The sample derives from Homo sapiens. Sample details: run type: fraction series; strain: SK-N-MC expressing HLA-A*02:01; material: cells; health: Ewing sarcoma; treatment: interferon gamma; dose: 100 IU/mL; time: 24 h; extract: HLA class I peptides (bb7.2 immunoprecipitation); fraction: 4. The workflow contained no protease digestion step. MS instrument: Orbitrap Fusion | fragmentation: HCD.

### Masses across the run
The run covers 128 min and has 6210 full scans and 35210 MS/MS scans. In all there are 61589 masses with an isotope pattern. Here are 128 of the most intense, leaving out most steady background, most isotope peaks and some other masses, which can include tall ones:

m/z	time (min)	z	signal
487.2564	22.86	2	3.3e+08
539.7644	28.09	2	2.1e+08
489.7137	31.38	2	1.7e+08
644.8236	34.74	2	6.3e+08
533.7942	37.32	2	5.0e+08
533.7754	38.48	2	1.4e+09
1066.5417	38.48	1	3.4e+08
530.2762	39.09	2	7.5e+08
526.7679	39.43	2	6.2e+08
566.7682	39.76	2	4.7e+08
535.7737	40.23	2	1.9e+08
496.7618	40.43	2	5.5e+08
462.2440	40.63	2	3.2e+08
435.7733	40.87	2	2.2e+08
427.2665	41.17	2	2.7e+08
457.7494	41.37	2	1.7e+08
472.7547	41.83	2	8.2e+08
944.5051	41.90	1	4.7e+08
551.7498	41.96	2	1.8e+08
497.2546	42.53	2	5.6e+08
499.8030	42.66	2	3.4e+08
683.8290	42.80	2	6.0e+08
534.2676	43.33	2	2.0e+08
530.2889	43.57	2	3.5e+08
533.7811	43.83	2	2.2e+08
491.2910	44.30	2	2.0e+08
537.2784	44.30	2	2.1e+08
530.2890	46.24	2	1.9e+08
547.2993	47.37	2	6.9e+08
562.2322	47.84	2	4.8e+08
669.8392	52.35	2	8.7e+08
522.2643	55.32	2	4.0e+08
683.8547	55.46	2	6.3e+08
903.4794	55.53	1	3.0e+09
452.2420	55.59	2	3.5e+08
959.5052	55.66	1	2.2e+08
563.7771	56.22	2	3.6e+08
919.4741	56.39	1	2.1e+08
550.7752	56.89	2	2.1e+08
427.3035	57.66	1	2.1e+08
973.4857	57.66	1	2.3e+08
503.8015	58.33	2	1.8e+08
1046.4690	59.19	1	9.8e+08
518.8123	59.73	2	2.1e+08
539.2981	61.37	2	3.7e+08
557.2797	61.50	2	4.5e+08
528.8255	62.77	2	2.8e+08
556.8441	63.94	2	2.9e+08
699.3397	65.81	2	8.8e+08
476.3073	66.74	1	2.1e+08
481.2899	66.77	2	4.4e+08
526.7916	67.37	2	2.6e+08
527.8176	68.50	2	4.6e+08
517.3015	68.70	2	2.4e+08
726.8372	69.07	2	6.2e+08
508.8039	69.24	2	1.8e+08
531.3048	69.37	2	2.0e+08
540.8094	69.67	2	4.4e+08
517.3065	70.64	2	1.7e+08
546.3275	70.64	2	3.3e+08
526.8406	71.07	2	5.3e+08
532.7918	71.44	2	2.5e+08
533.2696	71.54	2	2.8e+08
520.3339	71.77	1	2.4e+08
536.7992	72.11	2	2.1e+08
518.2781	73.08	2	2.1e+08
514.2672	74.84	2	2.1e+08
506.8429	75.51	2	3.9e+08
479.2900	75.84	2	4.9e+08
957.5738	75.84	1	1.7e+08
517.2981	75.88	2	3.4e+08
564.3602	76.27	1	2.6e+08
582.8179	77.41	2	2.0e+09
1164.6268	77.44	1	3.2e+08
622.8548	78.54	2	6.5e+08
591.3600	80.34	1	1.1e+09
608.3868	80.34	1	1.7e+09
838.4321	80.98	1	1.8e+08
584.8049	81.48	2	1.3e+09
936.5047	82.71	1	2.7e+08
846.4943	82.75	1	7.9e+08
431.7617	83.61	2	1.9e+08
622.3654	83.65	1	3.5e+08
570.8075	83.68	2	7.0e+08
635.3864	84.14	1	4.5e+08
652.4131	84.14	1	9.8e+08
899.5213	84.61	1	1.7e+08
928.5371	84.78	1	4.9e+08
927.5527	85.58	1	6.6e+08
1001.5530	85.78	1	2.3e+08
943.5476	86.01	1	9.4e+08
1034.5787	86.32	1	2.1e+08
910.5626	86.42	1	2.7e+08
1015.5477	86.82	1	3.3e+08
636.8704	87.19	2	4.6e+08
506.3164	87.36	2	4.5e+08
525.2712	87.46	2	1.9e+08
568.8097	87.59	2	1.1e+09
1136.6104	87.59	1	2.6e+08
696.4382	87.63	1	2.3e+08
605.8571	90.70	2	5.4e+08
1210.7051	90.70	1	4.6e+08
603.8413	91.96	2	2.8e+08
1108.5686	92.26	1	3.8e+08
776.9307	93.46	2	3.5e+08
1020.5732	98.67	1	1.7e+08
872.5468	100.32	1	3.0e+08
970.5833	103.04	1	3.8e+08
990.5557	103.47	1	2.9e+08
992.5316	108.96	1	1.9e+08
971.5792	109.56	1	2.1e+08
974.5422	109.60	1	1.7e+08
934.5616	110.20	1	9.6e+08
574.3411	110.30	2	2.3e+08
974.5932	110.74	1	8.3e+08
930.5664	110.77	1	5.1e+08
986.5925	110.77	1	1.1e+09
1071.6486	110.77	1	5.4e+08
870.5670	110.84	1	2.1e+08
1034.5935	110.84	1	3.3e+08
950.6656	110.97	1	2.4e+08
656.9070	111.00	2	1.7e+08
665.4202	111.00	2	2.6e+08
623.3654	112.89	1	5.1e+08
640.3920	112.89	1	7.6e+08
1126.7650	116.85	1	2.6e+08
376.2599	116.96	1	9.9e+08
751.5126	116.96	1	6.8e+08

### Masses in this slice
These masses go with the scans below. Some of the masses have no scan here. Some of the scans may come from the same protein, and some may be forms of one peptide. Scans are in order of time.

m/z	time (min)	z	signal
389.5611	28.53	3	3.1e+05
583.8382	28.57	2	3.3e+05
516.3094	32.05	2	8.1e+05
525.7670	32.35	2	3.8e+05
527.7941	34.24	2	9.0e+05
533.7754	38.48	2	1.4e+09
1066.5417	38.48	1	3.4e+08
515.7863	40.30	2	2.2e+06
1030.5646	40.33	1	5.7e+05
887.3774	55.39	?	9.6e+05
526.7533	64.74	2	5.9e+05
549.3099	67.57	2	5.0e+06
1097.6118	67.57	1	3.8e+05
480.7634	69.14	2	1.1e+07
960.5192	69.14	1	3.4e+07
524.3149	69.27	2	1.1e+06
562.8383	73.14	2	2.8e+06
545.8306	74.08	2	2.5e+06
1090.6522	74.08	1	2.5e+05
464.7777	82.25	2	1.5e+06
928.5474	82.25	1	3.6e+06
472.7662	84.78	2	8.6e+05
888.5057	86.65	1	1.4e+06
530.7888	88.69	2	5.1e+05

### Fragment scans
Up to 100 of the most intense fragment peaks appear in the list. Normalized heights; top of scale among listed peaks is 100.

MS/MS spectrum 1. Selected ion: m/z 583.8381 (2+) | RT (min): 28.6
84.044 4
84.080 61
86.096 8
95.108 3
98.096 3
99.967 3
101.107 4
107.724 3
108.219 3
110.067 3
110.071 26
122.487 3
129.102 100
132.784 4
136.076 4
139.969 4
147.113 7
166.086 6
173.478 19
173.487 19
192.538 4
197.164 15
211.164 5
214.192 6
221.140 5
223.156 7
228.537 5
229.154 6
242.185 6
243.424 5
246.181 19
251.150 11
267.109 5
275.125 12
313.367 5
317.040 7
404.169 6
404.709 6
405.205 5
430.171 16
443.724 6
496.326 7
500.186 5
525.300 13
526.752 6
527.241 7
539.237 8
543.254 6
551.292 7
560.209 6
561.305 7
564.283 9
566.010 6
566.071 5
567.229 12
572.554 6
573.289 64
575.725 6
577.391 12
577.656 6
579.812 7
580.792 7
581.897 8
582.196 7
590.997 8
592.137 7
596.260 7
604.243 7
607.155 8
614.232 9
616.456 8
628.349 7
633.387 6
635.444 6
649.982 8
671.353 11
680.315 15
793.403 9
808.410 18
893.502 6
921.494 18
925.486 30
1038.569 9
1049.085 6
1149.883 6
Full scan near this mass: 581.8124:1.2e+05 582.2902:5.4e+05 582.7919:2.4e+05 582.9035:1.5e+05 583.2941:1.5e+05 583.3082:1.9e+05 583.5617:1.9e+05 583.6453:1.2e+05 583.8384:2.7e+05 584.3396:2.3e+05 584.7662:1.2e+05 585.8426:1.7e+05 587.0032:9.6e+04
What it could be:
1) KIYEHHIKV	confident
From: Sterile alpha motif domain-containing protein 1 (SAMD1, Q6SPF0)
Fragment assignments:
y(2): 246.181
y(4): 496.326
y(5): 633.387
y(7): 925.486
y(8): 1038.569
b(2): 242.185
b(5): 671.353
b(6): 808.410
b(6)++: 404.709
b(7): 921.494
b(8)++: 525.300
y(2)-NH3: 229.154
a(1): 101.107
a(2): 214.192
a(7): 893.502
EHH internal: 404.169
YEH internal: 430.171
IYEH internal: 543.254
YEHH internal: 567.229
immonium E-H2O: 84.044
immonium K-NH3: 84.080
immonium L/I: 86.096
immonium H: 110.071
immonium Y: 136.076

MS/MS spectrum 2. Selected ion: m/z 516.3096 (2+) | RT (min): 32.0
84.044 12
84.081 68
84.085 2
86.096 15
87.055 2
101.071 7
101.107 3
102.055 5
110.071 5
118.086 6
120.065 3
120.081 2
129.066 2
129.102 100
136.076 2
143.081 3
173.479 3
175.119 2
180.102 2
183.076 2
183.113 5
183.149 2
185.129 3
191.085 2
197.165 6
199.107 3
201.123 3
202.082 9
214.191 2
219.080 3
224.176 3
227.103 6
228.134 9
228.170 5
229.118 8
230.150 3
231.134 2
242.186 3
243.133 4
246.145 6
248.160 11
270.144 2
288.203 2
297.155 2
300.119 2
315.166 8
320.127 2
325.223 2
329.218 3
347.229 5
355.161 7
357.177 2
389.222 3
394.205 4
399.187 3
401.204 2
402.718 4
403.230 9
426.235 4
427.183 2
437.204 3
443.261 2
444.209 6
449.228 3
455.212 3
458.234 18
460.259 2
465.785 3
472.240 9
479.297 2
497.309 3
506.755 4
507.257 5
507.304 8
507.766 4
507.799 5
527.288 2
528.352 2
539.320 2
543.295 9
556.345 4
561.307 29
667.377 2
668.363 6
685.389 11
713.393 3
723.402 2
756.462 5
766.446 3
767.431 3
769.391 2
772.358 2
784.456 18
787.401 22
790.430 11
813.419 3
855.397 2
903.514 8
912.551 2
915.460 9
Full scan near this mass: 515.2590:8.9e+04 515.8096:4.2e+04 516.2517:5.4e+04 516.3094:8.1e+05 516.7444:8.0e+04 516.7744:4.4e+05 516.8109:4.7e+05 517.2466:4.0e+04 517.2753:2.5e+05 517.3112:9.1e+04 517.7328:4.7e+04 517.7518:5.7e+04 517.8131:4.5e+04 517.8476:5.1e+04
What it could be:
1) KLSNLEVKT	confident
From: SH3 domain-binding protein 4 (SH3BP4, Q9P0V3)
Fragment assignments:
y(1): 120.065
y(2): 248.160
y(3): 347.229
y(7): 790.430
y(8): 903.514
b(2): 242.186
b(3): 329.218
b(4): 443.261
b(5): 556.345
b(6): 685.389
b(7): 784.456
b(8): 912.551
y(1)-H2O: 102.055
y(2)-H2O: 230.150
y(2)-NH3: 231.134
b(2)-H2O: 224.176
b(4)-NH3: 426.235
b(5)-NH3: 539.320
b(6)-H2O: 667.377
b(6)-NH3: 668.363
b(7)-H2O: 766.446
b(7)-NH3: 767.431
a(1): 101.107
a(2): 214.191
a(5): 528.352
a(7): 756.462
p-H2O++: 507.304
p-NH3++: 507.799
LSN-H2O internal: 297.155
LSN internal: 315.166
NLE internal: 357.177
SNLE internal: 444.209
immonium E-H2O: 84.044
immonium K-NH3: 84.081
immonium L/I: 86.096
immonium N: 87.055
Likely co-fragmented peptide: KIM[+15.9949]ATPEQV, 2+, precursor 516.77. Ions: y(1) 118.086, y(2) 246.145, b(3) 389.222, b(4) 460.259, y(4) 472.240, b(5) 561.307, b(7) 787.401, b(8) 915.460

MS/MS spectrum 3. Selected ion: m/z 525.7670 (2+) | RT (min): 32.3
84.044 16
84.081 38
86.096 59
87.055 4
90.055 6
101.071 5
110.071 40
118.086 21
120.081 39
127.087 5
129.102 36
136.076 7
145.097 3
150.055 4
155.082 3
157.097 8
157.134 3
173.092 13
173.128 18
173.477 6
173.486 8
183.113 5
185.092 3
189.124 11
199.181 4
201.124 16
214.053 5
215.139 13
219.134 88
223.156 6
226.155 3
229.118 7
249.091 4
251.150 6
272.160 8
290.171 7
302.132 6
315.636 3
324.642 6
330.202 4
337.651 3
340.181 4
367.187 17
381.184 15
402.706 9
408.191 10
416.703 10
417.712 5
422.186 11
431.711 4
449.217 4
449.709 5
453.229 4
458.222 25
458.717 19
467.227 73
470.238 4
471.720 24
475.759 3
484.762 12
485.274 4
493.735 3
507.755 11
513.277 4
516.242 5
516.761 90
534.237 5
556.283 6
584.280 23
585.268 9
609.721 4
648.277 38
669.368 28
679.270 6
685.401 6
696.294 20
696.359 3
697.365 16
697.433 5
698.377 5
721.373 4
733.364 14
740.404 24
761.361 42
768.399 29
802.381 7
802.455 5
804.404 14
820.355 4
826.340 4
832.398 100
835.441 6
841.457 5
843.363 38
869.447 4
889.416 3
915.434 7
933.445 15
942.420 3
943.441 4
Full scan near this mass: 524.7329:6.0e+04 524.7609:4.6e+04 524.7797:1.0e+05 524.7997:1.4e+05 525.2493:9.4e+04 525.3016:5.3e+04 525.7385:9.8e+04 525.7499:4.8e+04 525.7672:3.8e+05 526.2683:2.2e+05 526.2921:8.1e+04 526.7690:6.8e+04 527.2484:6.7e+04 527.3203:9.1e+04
What it could be:
1) TM[+15.9949]RENLATV	confident
From: Dynactin subunit 2 (DCTN2, Q13561)
Fragment assignments:
y(1): 118.086
y(2): 219.134
y(3): 290.171
b(2): 249.091
b(4): 534.237
b(5): 648.277
b(5)++: 324.642
b(6): 761.361
b(6)++: 381.184
b(7): 832.398
b(7)++: 416.703
b(8): 933.445
b(8)++: 467.227
y(2)-H2O: 201.124
y(3)-H2O: 272.160
b(2)-CH4SO: 185.092
b(4)-CH4SO: 470.238
b(5)-CH4SO: 584.280
b(5)-H2O++: 315.636
b(6)-CH4SO: 697.365
b(7)-CH4SO: 768.399
b(7)-NH3++: 408.191
b(8)-CH4SO: 869.447
b(8)-H2O: 915.434
b(8)-H2O++: 458.222
b(8)-NH3++: 458.717
a(6): 733.364
a(7): 804.404
p-H2O++: 516.761
AT-CO internal: 145.097
AT-H2O internal: 155.082
AT internal: 173.092
RENL internal: 513.277
immonium E-H2O: 84.044
immonium L/I: 86.096
immonium N: 87.055

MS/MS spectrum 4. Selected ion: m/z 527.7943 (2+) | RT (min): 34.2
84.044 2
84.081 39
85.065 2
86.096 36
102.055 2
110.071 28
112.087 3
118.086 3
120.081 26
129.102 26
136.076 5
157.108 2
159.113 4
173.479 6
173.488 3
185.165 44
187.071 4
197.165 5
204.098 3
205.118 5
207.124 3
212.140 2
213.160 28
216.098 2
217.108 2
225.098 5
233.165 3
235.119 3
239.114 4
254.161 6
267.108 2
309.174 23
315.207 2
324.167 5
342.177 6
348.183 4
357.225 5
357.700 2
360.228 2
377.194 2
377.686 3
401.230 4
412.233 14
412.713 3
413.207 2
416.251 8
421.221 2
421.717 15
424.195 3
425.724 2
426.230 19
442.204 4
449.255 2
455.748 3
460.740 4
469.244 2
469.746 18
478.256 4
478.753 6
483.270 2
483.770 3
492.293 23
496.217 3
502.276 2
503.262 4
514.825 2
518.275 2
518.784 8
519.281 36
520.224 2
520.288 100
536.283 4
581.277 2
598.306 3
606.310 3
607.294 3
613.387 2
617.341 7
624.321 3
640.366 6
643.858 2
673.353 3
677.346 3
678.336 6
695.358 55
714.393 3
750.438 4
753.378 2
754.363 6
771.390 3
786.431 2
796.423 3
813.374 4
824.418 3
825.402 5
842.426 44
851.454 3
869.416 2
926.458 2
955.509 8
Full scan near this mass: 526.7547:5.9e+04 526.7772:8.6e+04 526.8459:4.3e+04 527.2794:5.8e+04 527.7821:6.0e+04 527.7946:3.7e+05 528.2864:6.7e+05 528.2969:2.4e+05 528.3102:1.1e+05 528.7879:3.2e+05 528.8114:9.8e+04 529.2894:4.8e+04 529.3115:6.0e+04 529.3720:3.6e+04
What it could be:
1) VLFPRHTNA	confident
From: Actin-related protein 2/3 complex subunit 2 (ARPC2, O15144)
Fragment assignments:
y(2): 204.098
y(4): 442.204
y(5): 598.306
y(6): 695.358
y(6)++: 348.183
y(7): 842.426
y(7)++: 421.717
y(8): 955.509
y(8)++: 478.256
b(2): 213.160
b(3): 360.228
b(5): 613.387
b(6): 750.438
b(8)++: 483.270
y(2)-NH3: 187.071
y(4)-H2O: 424.195
y(5)-NH3: 581.277
y(6)-H2O: 677.346
y(6)-NH3: 678.336
y(7)-H2O: 824.418
y(7)-NH3: 825.402
y(7)-H2O++: 412.713
y(7)-NH3++: 413.207
y(8)-NH3++: 469.746
a(2): 185.165
p-H2O++: 518.784
p-NH3++: 519.281
TN internal: 216.098
HT internal: 239.114
PR internal: 254.161
FPR internal: 401.230
PRHTN internal: 606.310
immonium L/I: 86.096
immonium H: 110.071
immonium R-NH3: 112.087
immonium F: 120.081
b(8)++ 13C: 483.770
Likely co-fragmented peptide: RLSYPPHSV, 2+, precursor 528.29. Ions: y(1) 118.086, y(2) 205.118, y(3) 342.177, b(3) 357.225, b(4) 520.288, y(5) 536.283, b(5) 617.341, b(6) 714.393, b(7) 851.454

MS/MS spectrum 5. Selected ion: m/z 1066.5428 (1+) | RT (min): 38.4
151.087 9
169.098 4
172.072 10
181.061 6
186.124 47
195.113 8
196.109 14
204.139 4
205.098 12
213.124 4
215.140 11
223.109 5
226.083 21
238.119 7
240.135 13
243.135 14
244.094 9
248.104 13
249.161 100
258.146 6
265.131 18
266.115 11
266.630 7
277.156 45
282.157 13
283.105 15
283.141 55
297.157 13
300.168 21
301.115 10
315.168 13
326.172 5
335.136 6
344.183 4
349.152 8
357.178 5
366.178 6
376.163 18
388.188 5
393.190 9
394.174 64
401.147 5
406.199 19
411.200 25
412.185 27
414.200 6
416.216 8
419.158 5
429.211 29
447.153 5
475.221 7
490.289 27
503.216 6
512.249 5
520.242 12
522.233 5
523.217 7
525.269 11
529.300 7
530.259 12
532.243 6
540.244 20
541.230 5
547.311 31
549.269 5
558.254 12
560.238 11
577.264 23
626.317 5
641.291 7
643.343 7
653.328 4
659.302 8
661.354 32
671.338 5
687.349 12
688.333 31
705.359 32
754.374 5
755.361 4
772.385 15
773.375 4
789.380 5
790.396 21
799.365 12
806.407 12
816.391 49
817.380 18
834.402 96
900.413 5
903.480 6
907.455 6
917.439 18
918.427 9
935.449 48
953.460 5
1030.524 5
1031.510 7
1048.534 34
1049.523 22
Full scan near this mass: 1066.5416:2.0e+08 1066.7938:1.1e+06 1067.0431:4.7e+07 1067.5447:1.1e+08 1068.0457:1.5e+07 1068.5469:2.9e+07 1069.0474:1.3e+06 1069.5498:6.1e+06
What it could be:
1) YLENGKETL	confident
From: HLA class I histocompatibility antigen, C alpha chain (HLA-C, P10321) (or a close relative)
Fragment assignments:
y(4): 490.289
y(5): 547.311
y(6): 661.354
y(7): 790.396
y(8): 903.480
b(2): 277.156
b(3): 406.199
b(4): 520.242
b(5): 577.264
b(6): 705.359
b(7): 834.402
b(8): 935.449
y(2)-H2O: 215.140
y(3)-H2O: 344.183
y(5)-H2O: 529.300
y(6)-H2O: 643.343
y(7)-H2O: 772.385
y(7)-NH3: 773.375
b(4)-NH3: 503.216
b(5)-NH3: 560.238
b(6)-H2O: 687.349
b(6)-NH3: 688.333
b(7)-H2O: 816.391
b(7)-NH3: 817.380
b(8)-H2O: 917.439
b(8)-NH3: 918.427
a(2): 249.161
a(5): 549.269
a(7): 806.407
a(8): 907.455
p-H2O: 1048.534
p-NH3: 1049.523
NG internal: 172.072
GK internal: 186.124
EN-H2O internal: 226.083
KE-H2O internal: 240.135
LE internal: 243.135
EN internal: 244.094
KE internal: 258.146
ENG-H2O internal: 283.105
GKE-H2O internal: 297.157
NGK internal: 300.168
ENG internal: 301.115
GKE internal: 315.168
LEN internal: 357.178
LENG internal: 414.200
GKET internal: 416.216
ENGK internal: 429.211

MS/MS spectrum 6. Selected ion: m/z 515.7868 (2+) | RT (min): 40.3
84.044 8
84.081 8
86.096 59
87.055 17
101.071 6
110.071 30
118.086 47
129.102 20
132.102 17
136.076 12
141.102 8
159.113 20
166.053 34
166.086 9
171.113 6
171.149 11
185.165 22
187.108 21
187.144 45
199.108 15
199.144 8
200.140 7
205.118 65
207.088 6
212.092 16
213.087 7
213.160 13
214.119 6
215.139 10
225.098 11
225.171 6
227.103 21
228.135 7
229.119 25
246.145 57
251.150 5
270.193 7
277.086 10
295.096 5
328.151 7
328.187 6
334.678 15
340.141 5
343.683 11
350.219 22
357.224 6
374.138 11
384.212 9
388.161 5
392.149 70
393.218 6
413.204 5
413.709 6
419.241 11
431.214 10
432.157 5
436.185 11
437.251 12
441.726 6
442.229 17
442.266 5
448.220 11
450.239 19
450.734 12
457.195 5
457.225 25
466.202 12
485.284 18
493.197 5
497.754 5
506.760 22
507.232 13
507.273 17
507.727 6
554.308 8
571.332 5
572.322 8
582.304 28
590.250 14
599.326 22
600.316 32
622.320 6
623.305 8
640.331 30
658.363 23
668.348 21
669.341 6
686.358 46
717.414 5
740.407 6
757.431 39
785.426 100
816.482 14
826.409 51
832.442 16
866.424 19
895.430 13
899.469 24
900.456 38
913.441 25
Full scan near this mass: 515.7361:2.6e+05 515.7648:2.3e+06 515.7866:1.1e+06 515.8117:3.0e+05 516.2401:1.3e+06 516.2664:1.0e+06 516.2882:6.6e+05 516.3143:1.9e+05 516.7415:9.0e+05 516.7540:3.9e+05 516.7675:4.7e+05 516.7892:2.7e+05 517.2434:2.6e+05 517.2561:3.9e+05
What it could be:
1) RLSQNSVNL	confident
From: Protein ILRUN (ILRUN, Q9H6K1)
Fragment assignments:
y(1): 132.102
y(2): 246.145
b(2): 270.193
b(3): 357.224
b(4): 485.284
b(5): 599.326
b(6): 686.358
b(6)++: 343.683
b(7): 785.426
b(7)++: 393.218
b(8): 899.469
b(8)++: 450.239
y(2)-H2O: 228.135
y(2)-NH3: 229.119
y(3)-NH3: 328.187
b(5)-NH3: 582.304
b(6)-H2O: 668.348
b(6)-H2O++: 334.678
b(7)-H2O++: 384.212
b(8)-NH3++: 441.726
a(5): 571.332
a(6): 658.363
a(7): 757.431
p-NH3++: 507.273
immonium Q-NH3: 84.044
immonium L/I: 86.096
immonium N: 87.055
immonium Q: 101.071
Likely co-fragmented peptide: VLDNPTPEM[+15.9949], 2+, precursor 516.24. Ions: y(1) 166.053, b(2) 213.160, y(2) 295.096, y(3) 392.149, b(4) 442.229, y(4) 493.197, y(5) 590.250, b(6) 640.331, b(8) 866.424

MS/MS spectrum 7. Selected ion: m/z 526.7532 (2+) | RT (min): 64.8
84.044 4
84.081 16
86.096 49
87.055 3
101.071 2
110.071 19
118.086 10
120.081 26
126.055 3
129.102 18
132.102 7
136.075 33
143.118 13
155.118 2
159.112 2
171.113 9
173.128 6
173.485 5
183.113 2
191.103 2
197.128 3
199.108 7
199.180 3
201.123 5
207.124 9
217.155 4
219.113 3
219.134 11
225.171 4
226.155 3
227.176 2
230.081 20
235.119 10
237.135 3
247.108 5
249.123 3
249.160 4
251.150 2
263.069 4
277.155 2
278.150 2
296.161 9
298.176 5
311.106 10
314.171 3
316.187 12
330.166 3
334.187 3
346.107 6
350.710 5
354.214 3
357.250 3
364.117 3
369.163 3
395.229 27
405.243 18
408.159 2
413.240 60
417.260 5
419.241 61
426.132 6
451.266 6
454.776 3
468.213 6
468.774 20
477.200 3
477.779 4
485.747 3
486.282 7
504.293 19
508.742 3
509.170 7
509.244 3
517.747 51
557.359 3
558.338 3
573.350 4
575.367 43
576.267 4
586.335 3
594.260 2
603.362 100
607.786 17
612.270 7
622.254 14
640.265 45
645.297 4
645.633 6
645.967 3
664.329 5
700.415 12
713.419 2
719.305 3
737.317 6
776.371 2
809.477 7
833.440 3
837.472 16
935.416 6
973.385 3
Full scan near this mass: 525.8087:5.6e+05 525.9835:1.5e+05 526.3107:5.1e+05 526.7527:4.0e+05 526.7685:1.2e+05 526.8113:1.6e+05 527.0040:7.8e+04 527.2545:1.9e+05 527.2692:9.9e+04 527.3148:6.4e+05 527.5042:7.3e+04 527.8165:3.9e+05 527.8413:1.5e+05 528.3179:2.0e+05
What it could be:
1) YM[+15.9949]DTLPPTV	confident
From: Cleavage and polyadenylation specificity factor subunit 6 (CPSF6, Q16630)
Fragment assignments:
y(1): 118.086
y(2): 219.134
y(3): 316.187
y(4): 413.240
b(2): 311.106
b(3): 426.132
b(5): 640.265
b(6): 737.317
b(8): 935.416
y(2)-H2O: 201.123
y(3)-H2O: 298.176
y(4)-H2O: 395.229
b(2)-CH4SO: 247.108
b(4)-H2O: 509.170
b(5)-CH4SO: 576.267
b(5)-H2O: 622.254
b(6)-H2O: 719.305
a(5): 612.270
p-H2O++: 517.747
PPT-H2O internal: 278.150
PPT internal: 296.161
DTL internal: 330.166
M[+15.9949]DT-H2O internal: 346.107
M[+15.9949]DT internal: 364.117
M[+15.9949]DTL internal: 477.200
immonium L/I: 86.096
immonium Y: 136.075
Likely co-fragmented peptide: RLFSVPHVV, 2+, precursor 527.31. Ions: y(2) 217.155, y(3) 354.214, b(3) 417.260, y(4) 451.266, b(4) 504.293, b(5) 603.362, b(6) 700.415, b(7) 837.472

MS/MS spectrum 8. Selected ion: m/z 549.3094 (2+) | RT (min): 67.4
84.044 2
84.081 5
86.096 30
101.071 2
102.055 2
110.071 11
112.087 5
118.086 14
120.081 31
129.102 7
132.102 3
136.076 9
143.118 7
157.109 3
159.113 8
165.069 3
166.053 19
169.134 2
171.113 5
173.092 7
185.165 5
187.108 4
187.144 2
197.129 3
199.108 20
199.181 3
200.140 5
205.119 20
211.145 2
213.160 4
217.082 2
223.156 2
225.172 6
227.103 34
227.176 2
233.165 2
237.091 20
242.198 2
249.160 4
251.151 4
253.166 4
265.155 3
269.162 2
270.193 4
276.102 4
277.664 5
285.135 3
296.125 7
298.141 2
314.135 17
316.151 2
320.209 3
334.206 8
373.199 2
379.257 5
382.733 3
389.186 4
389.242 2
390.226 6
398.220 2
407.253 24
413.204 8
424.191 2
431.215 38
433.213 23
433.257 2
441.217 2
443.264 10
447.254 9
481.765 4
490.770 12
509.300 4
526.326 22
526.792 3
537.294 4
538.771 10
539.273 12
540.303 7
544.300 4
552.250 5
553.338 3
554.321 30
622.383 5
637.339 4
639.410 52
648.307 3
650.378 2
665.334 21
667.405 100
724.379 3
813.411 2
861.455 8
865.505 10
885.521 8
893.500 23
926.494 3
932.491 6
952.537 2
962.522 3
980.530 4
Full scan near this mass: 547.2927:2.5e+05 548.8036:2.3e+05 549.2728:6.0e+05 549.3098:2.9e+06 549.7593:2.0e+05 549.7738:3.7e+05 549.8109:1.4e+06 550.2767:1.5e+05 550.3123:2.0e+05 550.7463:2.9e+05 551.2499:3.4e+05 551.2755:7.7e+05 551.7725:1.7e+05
What it could be:
1) RLHFLPESV	confident
From: Sodium/hydrogen exchanger 8 (SLC9A8, Q9Y2E8)
Fragment assignments:
y(1): 118.086
y(2): 205.119
y(4): 431.215
y(5): 544.300
b(2): 270.193
b(3): 407.253
b(4): 554.321
b(4)++: 277.664
b(5): 667.405
b(5)++: 334.206
b(6)++: 382.733
b(7): 893.500
b(7)++: 447.254
b(8): 980.530
b(8)++: 490.770
y(2)-H2O: 187.108
y(3)-H2O: 316.151
y(4)-H2O: 413.204
b(2)-NH3: 253.166
b(3)-H2O: 389.242
b(3)-NH3: 390.226
b(4)-NH3: 537.294
b(5)-NH3: 650.378
b(8)-H2O: 962.522
b(8)-H2O++: 481.765
a(2): 242.198
a(3): 379.257
a(4): 526.326
a(5): 639.410
a(7): 865.505
a(8): 952.537
p-H2O++: 540.303
PE-CO internal: 199.108
LP internal: 211.145
ES internal: 217.082
LH-CO internal: 223.156
PE internal: 227.103
LH internal: 251.151
HF internal: 285.135
PES-H2O internal: 296.125
PES internal: 314.135
LHF internal: 398.220
immonium E-H2O: 84.044
immonium L/I: 86.096
immonium E: 102.055
immonium H: 110.071
immonium R-NH3: 112.087
immonium F: 120.081

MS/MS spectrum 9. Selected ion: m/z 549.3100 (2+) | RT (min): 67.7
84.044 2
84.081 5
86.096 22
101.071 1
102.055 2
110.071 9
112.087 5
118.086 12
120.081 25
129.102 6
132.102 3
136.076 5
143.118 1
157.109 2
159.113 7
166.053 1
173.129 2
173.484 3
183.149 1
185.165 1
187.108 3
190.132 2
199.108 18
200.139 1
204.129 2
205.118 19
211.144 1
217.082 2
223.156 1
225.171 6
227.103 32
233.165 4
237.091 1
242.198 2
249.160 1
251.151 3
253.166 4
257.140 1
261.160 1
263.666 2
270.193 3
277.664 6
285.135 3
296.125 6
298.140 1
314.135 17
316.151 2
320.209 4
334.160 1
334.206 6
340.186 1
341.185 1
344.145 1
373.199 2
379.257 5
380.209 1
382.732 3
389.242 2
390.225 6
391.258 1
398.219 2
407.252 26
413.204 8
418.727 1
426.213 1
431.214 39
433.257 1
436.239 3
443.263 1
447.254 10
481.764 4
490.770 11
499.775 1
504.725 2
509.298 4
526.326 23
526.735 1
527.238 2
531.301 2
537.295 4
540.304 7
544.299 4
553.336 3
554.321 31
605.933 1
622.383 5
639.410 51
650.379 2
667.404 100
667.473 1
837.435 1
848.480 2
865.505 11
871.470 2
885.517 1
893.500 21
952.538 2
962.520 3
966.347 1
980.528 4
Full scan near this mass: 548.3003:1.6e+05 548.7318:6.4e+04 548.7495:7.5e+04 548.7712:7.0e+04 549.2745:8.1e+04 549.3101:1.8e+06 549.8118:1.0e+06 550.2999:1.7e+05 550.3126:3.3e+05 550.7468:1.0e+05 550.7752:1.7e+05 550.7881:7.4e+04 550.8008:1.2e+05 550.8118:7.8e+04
Same precursor as scan 8 and at about the same time. Recurring here: that scan's b(7), b(7)++, b(8), b(8)++, y(1), y(2), y(4) and y(5).
What it could be:
1) RLHFLPESV	confident
From: Sodium/hydrogen exchanger 8 (SLC9A8, Q9Y2E8)
Fragment assignments:
y(1): 118.086
y(2): 205.118
y(3): 334.160
y(4): 431.214
y(5): 544.299
b(2): 270.193
b(3): 407.252
b(4): 554.321
b(4)++: 277.664
b(5): 667.404
b(5)++: 334.206
b(6)++: 382.732
b(7): 893.500
b(7)++: 447.254
b(8): 980.528
b(8)++: 490.770
y(2)-H2O: 187.108
y(3)-H2O: 316.151
y(4)-H2O: 413.204
b(2)-NH3: 253.166
b(3)-H2O: 389.242
b(3)-NH3: 390.225
b(4)-NH3: 537.295
b(5)-NH3: 650.379
b(8)-H2O: 962.520
b(8)-H2O++: 481.764
a(2): 242.198
a(3): 379.257
a(4): 526.326
a(5): 639.410
a(7): 865.505
a(8): 952.538
p-H2O++: 540.304
LP-CO internal: 183.149
PE-CO internal: 199.108
LP internal: 211.144
ES internal: 217.082
LH-CO internal: 223.156
PE internal: 227.103
FL-CO internal: 233.165
LH internal: 251.151
HF-CO internal: 257.140
FL internal: 261.160
HF internal: 285.135
PES-H2O internal: 296.125
PES internal: 314.135
LPE internal: 340.186
LHF internal: 398.219
immonium E-H2O: 84.044
immonium L/I: 86.096
immonium E: 102.055
immonium H: 110.071
immonium R-NH3: 112.087
immonium F: 120.081

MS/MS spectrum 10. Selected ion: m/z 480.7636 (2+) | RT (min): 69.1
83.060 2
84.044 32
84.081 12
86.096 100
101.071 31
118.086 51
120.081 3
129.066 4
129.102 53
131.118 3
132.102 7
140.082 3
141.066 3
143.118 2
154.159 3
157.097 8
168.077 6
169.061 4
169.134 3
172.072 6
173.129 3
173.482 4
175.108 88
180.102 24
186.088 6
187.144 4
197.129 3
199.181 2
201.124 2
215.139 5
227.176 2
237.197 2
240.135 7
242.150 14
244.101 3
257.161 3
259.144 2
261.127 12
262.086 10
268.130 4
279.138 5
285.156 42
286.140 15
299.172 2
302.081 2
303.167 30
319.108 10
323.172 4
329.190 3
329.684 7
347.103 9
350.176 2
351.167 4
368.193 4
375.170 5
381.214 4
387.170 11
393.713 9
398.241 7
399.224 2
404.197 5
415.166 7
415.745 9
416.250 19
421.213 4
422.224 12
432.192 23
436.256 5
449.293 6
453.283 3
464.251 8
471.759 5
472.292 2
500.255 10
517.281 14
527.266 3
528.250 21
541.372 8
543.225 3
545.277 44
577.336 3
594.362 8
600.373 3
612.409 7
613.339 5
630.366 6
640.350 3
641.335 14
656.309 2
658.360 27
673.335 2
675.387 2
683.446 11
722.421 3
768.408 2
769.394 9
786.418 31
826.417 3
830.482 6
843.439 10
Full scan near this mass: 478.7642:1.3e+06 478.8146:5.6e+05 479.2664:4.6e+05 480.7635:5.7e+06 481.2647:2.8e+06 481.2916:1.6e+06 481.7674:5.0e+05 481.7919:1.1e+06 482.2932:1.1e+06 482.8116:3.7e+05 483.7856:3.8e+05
What it could be:
1) LM[+15.9949]NGLIQGV	confident
From: Hippocampus abundant transcript-like protein 1 (MFSD14B, Q5SR56) (or a close relative)
Fragment assignments:
y(1): 118.086
y(2): 175.108
y(3): 303.167
y(4): 416.250
b(2): 261.127
b(3): 375.170
b(4): 432.192
b(5): 545.277
b(6): 658.360
b(7): 786.418
b(8): 843.439
y(2)-H2O: 157.097
y(3)-H2O: 285.156
y(3)-NH3: 286.140
y(4)-H2O: 398.241
y(4)-NH3: 399.224
b(2)-CH4SO: 197.129
b(4)-CH4SO: 368.193
b(4)-NH3: 415.166
b(5)-H2O: 527.266
b(5)-NH3: 528.250
b(6)-CH4SO: 594.362
b(6)-H2O: 640.350
b(6)-NH3: 641.335
b(7)-CH4SO: 722.421
b(7)-H2O: 768.408
b(7)-NH3: 769.394
b(8)-NH3: 826.417
a(4): 404.197
a(5): 517.281
a(6): 630.366
p-H2O++: 471.759
NG internal: 172.072
QG internal: 186.088
LI-CO internal: 199.181
LI internal: 227.176
IQ internal: 242.150
M[+15.9949]N internal: 262.086
IQG internal: 299.172
M[+15.9949]NG internal: 319.108
immonium Q-NH3: 84.044
immonium L/I: 86.096
immonium Q: 101.071
Likely co-fragmented peptide: KLSLVAAM[+15.9949]L, 2+, precursor 481.29. Ions: y(1) 132.102, y(2) 279.138, y(3) 350.176, y(4) 421.213, b(5) 541.372, b(6) 612.409, b(7) 683.446, b(8) 830.482

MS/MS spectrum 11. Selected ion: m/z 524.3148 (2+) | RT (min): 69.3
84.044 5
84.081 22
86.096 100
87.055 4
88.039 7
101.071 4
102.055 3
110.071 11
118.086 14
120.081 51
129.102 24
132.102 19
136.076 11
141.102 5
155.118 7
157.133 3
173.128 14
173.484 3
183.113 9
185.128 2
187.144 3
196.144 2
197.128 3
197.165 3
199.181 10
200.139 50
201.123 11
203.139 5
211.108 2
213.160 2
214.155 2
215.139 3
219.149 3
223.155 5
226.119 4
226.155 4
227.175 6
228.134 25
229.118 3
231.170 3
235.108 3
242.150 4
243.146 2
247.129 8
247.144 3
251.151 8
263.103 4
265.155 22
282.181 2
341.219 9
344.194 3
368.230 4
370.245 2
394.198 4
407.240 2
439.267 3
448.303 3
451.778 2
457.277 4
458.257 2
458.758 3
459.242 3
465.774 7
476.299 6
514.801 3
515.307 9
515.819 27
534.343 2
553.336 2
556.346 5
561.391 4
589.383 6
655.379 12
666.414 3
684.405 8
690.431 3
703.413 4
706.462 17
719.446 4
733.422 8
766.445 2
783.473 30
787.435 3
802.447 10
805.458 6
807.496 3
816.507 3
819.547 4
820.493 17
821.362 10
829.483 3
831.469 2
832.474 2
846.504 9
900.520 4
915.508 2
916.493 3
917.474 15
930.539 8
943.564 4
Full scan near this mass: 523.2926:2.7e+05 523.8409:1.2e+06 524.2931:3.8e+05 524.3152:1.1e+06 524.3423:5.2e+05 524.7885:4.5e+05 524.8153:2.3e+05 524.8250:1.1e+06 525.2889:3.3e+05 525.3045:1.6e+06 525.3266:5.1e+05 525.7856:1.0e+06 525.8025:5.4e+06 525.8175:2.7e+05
What it could be:
1) NLTNKIVFV	fairly confident
From: Inositol 1,4,5-trisphosphate-gated calcium channel ITPR3 (ITPR3, Q14573)
Fragment assignments:
y(1): 118.086
y(2): 265.155
y(6): 719.446
y(7): 820.493
b(2): 228.134
b(6): 684.405
b(7): 783.473
b(8): 930.539
b(8)++: 465.774
y(2)-H2O: 247.144
b(2)-NH3: 211.108
b(7)-NH3: 766.445
a(1): 87.055
a(2): 200.139
p-H2O++: 515.307
LT-CO internal: 187.144
LT-H2O internal: 197.128
IV internal: 213.160
LT internal: 215.139
NK internal: 243.146
TNK internal: 344.194
LTNK internal: 457.277
immonium K-NH3: 84.081
immonium L/I: 86.096
immonium F: 120.081
Likely co-fragmented peptide: KIQEGVFDI, 2+, precursor 524.79. Ions: y(1) 132.102, y(2) 247.129, b(3) 370.245, y(3) 394.198, b(6) 655.379, b(7) 802.447, b(8) 917.474

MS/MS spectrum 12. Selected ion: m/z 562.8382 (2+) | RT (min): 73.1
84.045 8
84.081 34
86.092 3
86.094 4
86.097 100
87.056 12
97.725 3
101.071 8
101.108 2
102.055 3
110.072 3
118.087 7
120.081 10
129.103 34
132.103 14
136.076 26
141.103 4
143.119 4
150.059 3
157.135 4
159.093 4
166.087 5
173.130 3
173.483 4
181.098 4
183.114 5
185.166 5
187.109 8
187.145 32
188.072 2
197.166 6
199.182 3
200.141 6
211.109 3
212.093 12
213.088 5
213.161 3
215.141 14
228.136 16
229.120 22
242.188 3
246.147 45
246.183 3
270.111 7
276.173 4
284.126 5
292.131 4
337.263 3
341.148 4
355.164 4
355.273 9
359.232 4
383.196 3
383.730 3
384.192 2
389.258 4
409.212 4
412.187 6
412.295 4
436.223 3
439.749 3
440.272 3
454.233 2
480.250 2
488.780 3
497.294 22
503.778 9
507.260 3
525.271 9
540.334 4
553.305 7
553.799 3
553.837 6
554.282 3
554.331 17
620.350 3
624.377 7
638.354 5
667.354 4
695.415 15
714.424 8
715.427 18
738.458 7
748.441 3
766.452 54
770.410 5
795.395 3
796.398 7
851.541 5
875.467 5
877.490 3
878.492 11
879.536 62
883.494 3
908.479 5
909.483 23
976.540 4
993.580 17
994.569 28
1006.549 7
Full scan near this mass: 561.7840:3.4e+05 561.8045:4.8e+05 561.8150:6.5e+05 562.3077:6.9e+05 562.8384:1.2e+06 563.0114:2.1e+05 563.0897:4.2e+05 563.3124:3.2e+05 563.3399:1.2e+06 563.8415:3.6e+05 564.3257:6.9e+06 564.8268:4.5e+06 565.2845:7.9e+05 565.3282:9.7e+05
What it could be:
1) KLLGPDAAINL	confident
From: Dynactin subunit 2 (DCTN2, Q13561)
Fragment assignments:
y(1): 132.103
y(2): 246.147
y(3): 359.232
y(8): 770.410
y(9): 883.494
b(2): 242.188
b(3): 355.273
b(4): 412.295
b(6): 624.377
b(7): 695.415
b(8): 766.452
b(8)++: 383.730
b(9): 879.536
b(9)++: 440.272
b(10): 993.580
b(10)++: 497.294
y(2)-H2O: 228.136
y(2)-NH3: 229.120
b(3)-H2O: 337.263
b(8)-H2O: 748.441
b(10)-NH3++: 488.780
a(1): 101.108
a(8): 738.458
a(9): 851.541
p-H2O++: 553.837
p-NH3++: 554.331
PD internal: 213.088
GPD internal: 270.111
PDA internal: 284.126
GPDA internal: 341.148
PDAA internal: 355.164
LGPD internal: 383.196
immonium K-NH3: 84.081
immonium L/I: 86.097
immonium N: 87.056
Likely co-fragmented peptide: KFIDPIYQV, 2+, precursor 561.81. Ions: y(1) 118.087, b(2) 276.173, b(3) 389.258, y(3) 409.212, b(6) 714.424, b(7) 877.490

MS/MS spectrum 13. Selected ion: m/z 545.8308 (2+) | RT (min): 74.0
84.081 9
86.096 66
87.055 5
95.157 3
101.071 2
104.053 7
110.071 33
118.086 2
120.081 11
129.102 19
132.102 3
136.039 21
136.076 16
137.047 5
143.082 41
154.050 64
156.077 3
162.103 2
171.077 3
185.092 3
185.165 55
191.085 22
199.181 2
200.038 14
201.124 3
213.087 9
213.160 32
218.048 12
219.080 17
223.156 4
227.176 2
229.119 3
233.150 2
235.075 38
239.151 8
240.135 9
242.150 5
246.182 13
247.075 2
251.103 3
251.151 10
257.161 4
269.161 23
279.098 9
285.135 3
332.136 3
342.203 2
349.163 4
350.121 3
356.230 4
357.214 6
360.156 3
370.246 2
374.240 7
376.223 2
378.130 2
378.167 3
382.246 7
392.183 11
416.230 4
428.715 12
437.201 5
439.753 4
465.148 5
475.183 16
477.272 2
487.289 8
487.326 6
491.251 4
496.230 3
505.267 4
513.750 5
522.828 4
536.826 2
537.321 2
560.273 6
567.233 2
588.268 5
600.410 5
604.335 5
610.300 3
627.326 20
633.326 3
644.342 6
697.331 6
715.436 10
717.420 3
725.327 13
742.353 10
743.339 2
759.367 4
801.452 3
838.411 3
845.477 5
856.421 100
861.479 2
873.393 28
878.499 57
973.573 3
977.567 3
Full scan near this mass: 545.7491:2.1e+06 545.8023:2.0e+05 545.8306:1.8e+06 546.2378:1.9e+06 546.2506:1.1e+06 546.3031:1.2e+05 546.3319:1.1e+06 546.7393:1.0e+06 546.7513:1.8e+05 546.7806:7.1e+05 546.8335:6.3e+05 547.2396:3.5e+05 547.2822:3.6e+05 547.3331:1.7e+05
What it could be:
1) LVYDIIQKV	confident
From: Sodium-dependent neutral amino acid transporter B(0)AT2 (SLC6A15, Q9H2J7)
Fragment assignments:
y(1): 118.086
y(2): 246.182
y(3): 374.240
y(4): 487.326
y(5): 600.410
y(6): 715.436
y(7): 878.499
y(7)++: 439.753
y(8): 977.567
b(2): 213.160
b(3): 376.223
b(4): 491.251
b(5): 604.335
b(6): 717.420
b(7): 845.477
b(8): 973.573
b(8)++: 487.289
y(3)-H2O: 356.230
y(3)-NH3: 357.214
y(7)-NH3: 861.479
a(2): 185.165
p-H2O++: 536.826
p-NH3++: 537.321
DII internal: 342.203
IQK internal: 370.246
VYD internal: 378.167
YDI internal: 392.183
YDII internal: 505.267
immonium K-NH3: 84.081
immonium L/I: 86.096
immonium Q: 101.071
immonium Y: 136.076
Likely co-fragmented peptide: SMMDPNHFL, 2+, precursor 546.24. Ions: y(1) 132.102, b(2) 219.080, b(3) 350.121, y(3) 416.230, b(4) 465.148, y(5) 627.326, y(6) 742.353, y(7) 873.393

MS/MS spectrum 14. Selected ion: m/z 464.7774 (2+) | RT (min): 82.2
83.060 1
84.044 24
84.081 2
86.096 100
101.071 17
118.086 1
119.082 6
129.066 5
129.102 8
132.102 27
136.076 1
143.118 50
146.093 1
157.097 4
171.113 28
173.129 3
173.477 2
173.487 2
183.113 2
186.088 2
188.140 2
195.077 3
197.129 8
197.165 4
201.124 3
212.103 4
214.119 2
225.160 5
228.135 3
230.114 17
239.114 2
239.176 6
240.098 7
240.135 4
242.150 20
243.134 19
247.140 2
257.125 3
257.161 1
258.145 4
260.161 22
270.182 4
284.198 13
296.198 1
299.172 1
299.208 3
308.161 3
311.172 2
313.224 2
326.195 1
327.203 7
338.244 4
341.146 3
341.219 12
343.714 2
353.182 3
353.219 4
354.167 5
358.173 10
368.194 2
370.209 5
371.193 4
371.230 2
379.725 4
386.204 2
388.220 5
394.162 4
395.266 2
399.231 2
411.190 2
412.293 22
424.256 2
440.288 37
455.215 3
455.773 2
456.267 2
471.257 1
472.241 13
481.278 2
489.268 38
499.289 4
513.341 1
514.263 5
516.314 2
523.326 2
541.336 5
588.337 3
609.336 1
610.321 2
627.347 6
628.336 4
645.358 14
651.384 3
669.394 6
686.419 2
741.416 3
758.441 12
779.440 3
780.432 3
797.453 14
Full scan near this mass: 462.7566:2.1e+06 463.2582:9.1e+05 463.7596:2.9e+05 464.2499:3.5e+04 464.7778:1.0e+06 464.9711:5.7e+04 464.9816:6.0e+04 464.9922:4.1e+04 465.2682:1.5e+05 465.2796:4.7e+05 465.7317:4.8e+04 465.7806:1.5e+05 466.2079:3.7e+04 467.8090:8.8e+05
What it could be:
1) GLLGVTQQL	confident
From: Protein ILRUN (ILRUN, Q9H6K1)
Fragment assignments:
y(1): 132.102
y(2): 260.161
y(3): 388.220
y(4): 489.268
y(5): 588.337
y(6): 645.358
y(7): 758.441
b(2): 171.113
b(3): 284.198
b(4): 341.219
b(5): 440.288
b(6): 541.336
b(7): 669.394
b(8): 797.453
y(2)-H2O: 242.150
y(2)-NH3: 243.134
y(3)-H2O: 370.209
y(3)-NH3: 371.193
y(4)-H2O: 471.257
y(4)-NH3: 472.241
y(6)-H2O: 627.347
y(6)-NH3: 628.336
y(7)-NH3: 741.416
b(6)-H2O: 523.326
b(7)-H2O: 651.384
b(8)-H2O: 779.440
b(8)-NH3: 780.432
a(2): 143.118
a(4): 313.224
a(5): 412.293
a(6): 513.341
p-H2O++: 455.773
p-NH3++: 456.267
GV-CO internal: 129.102
GV internal: 157.097
VT-CO internal: 173.129
VT-H2O internal: 183.113
VT internal: 201.124
TQ-H2O internal: 212.103
TQ internal: 230.114
GVT-H2O internal: 240.135
QQ internal: 257.125
GVT internal: 258.145
LGV internal: 270.182
TQQ internal: 358.173
LGVT internal: 371.230
GVTQ internal: 386.204
immonium Q-NH3: 84.044
immonium L/I: 86.096
immonium Q: 101.071

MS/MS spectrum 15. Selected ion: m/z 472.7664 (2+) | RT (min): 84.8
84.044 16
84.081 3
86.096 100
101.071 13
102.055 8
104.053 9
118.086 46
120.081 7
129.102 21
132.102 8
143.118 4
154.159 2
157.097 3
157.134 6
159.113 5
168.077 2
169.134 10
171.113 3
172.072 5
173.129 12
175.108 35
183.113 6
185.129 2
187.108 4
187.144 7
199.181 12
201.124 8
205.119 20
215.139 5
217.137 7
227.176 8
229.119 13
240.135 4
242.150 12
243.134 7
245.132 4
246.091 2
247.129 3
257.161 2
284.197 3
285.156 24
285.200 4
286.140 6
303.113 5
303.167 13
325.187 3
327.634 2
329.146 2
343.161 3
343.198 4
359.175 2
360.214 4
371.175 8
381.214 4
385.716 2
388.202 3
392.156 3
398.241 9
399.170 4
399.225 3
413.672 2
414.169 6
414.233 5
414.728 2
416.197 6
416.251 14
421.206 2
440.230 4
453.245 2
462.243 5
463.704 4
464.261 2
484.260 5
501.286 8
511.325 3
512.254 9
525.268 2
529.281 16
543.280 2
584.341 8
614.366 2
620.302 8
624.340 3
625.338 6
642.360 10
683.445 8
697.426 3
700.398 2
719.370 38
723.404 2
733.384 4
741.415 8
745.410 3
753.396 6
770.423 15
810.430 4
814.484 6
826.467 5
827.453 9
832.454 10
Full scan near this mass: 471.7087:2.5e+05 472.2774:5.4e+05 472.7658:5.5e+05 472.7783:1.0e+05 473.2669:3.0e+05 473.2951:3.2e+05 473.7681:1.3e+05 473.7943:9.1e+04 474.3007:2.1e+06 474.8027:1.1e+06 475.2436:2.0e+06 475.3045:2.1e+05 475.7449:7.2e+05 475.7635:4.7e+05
Compared with scan 10, the neutral mass is about 15.99 Da lighter. The peaks in common include that scan's y(1), y(2), y(3) and y(4). Moved by the same mass: scan 10's b(2) to 245.132, b(3) to 359.175, b(4) to 416.197, b(5) to 529.281, b(6) to 642.360.
What it could be:
1) LMNGLIQGV	confident
From: Hippocampus abundant transcript-like protein 1 (MFSD14B, Q5SR56) (or a close relative)
Fragment assignments:
y(1): 118.086
y(2): 175.108
y(3): 303.167
y(4): 416.251
y(7): 700.398
b(2): 245.132
b(3): 359.175
b(4): 416.197
b(5): 529.281
b(6): 642.360
b(7): 770.423
b(8): 827.453
y(2)-H2O: 157.097
y(3)-H2O: 285.156
y(3)-NH3: 286.140
y(4)-H2O: 398.241
y(4)-NH3: 399.225
b(4)-NH3: 399.170
b(5)-NH3: 512.254
b(6)-NH3: 625.338
b(7)-NH3: 753.396
a(2): 217.137
a(4): 388.202
a(5): 501.286
a(6): 614.366
GLI internal: 284.197
MNG internal: 303.113
immonium Q-NH3: 84.044
immonium L/I: 86.096
immonium Q: 101.071
immonium M: 104.053

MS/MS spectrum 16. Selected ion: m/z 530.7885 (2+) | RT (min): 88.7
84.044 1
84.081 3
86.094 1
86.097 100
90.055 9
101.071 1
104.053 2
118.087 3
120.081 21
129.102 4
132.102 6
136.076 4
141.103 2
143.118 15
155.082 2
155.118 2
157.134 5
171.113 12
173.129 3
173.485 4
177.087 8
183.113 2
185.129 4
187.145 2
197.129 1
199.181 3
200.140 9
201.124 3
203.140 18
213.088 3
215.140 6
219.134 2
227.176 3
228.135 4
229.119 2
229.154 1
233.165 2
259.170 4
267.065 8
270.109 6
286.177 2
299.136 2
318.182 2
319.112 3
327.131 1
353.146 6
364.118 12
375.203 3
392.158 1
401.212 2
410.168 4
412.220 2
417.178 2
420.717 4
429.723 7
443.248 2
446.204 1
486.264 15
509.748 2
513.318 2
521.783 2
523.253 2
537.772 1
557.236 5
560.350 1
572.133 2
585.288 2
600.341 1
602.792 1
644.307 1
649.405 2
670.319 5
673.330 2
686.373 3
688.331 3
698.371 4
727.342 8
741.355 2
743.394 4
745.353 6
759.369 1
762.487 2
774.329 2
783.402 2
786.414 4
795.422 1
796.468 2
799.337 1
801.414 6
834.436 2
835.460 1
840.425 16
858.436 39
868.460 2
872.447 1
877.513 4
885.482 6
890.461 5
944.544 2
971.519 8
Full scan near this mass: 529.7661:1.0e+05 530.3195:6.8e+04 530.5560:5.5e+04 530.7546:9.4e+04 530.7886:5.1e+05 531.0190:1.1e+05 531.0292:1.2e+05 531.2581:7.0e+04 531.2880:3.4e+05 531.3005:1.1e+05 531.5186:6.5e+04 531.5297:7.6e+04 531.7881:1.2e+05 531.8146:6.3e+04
What it could be:
1) AVFGPDGTLLA	confident
From: Omega-amidase NIT2 (NIT2, Q9NQR4)
Fragment assignments:
y(1): 90.055
y(2): 203.140
y(7): 686.373
y(8): 743.394
y(9): 890.461
b(2): 171.113
b(3): 318.182
b(4): 375.203
b(7): 644.307
b(8): 745.353
b(9): 858.436
b(10): 971.519
y(2)-H2O: 185.129
y(9)-H2O: 872.447
b(8)-H2O: 727.342
b(9)-H2O: 840.425
a(2): 143.118
p-H2O++: 521.783
GP internal: 155.082
TL-CO internal: 187.145
TL-H2O internal: 197.129
LL-CO internal: 199.181
PD internal: 213.088
TL internal: 215.140
LL internal: 227.176
GPD internal: 270.109
GPDG internal: 327.131
FGPD internal: 417.178
immonium L/I: 86.097
immonium F: 120.081
Likely co-fragmented peptide: NIFPSNLVSA, 2+, precursor 531.29. Ions: y(2) 177.087, b(2) 228.135, b(6) 673.330, b(7) 786.414, y(8) 834.436, b(8) 885.482

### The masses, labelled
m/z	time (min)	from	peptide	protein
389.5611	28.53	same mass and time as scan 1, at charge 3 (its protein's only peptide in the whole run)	KIYEHHIKV	SAMD1 (rests on one peptide)
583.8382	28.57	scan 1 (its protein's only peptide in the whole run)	KIYEHHIKV	SAMD1 (rests on one peptide)
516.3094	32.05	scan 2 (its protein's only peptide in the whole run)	KLSNLEVKT	SH3BP4 (rests on one peptide)
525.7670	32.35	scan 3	TM[+15.9949]RENLATV	DCTN2
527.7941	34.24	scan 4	VLFPRHTNA	ARPC2
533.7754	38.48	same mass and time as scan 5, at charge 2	YLENGKETL	HLA-C (or a close relative)
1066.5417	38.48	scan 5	YLENGKETL	HLA-C (or a close relative)
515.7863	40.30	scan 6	RLSQNSVNL	ILRUN
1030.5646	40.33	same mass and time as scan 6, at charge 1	RLSQNSVNL	ILRUN
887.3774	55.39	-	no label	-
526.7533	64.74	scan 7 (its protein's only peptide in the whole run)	YM[+15.9949]DTLPPTV	CPSF6 (rests on one peptide)
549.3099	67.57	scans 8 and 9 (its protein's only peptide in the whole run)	RLHFLPESV	SLC9A8 (rests on one peptide)
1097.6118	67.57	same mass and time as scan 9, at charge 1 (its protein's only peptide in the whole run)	RLHFLPESV	SLC9A8 (rests on one peptide)
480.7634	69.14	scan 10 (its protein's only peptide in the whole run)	LM[+15.9949]NGLIQGV	MFSD14B (or a close relative) (rests on one peptide)
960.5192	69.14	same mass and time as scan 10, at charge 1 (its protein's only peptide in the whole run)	LM[+15.9949]NGLIQGV	MFSD14B (or a close relative) (rests on one peptide)
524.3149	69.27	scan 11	NLTNKIVFV	ITPR3
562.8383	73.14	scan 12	KLLGPDAAINL	DCTN2
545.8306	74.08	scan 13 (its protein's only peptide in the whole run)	LVYDIIQKV	SLC6A15 (rests on one peptide)
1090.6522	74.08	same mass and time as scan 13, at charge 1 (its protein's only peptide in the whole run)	LVYDIIQKV	SLC6A15 (rests on one peptide)
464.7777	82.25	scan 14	GLLGVTQQL	ILRUN
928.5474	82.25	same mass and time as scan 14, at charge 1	GLLGVTQQL	ILRUN
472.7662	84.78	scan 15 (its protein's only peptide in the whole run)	LMNGLIQGV	MFSD14B (or a close relative) (rests on one peptide)
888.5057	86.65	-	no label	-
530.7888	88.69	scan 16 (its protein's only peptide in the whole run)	AVFGPDGTLLA	NIT2 (rests on one peptide)

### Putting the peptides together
- Scans 3 and 12: 2 peptides of Dynactin subunit 2 (DCTN2, Q13561). These scans cover residues 156-166 and 377-385 of its 401 residues.
- Scans 6 and 14: 2 peptides of Protein ILRUN (ILRUN, Q9H6K1). These scans cover residues 183-191 and 263-271 of its 298 residues.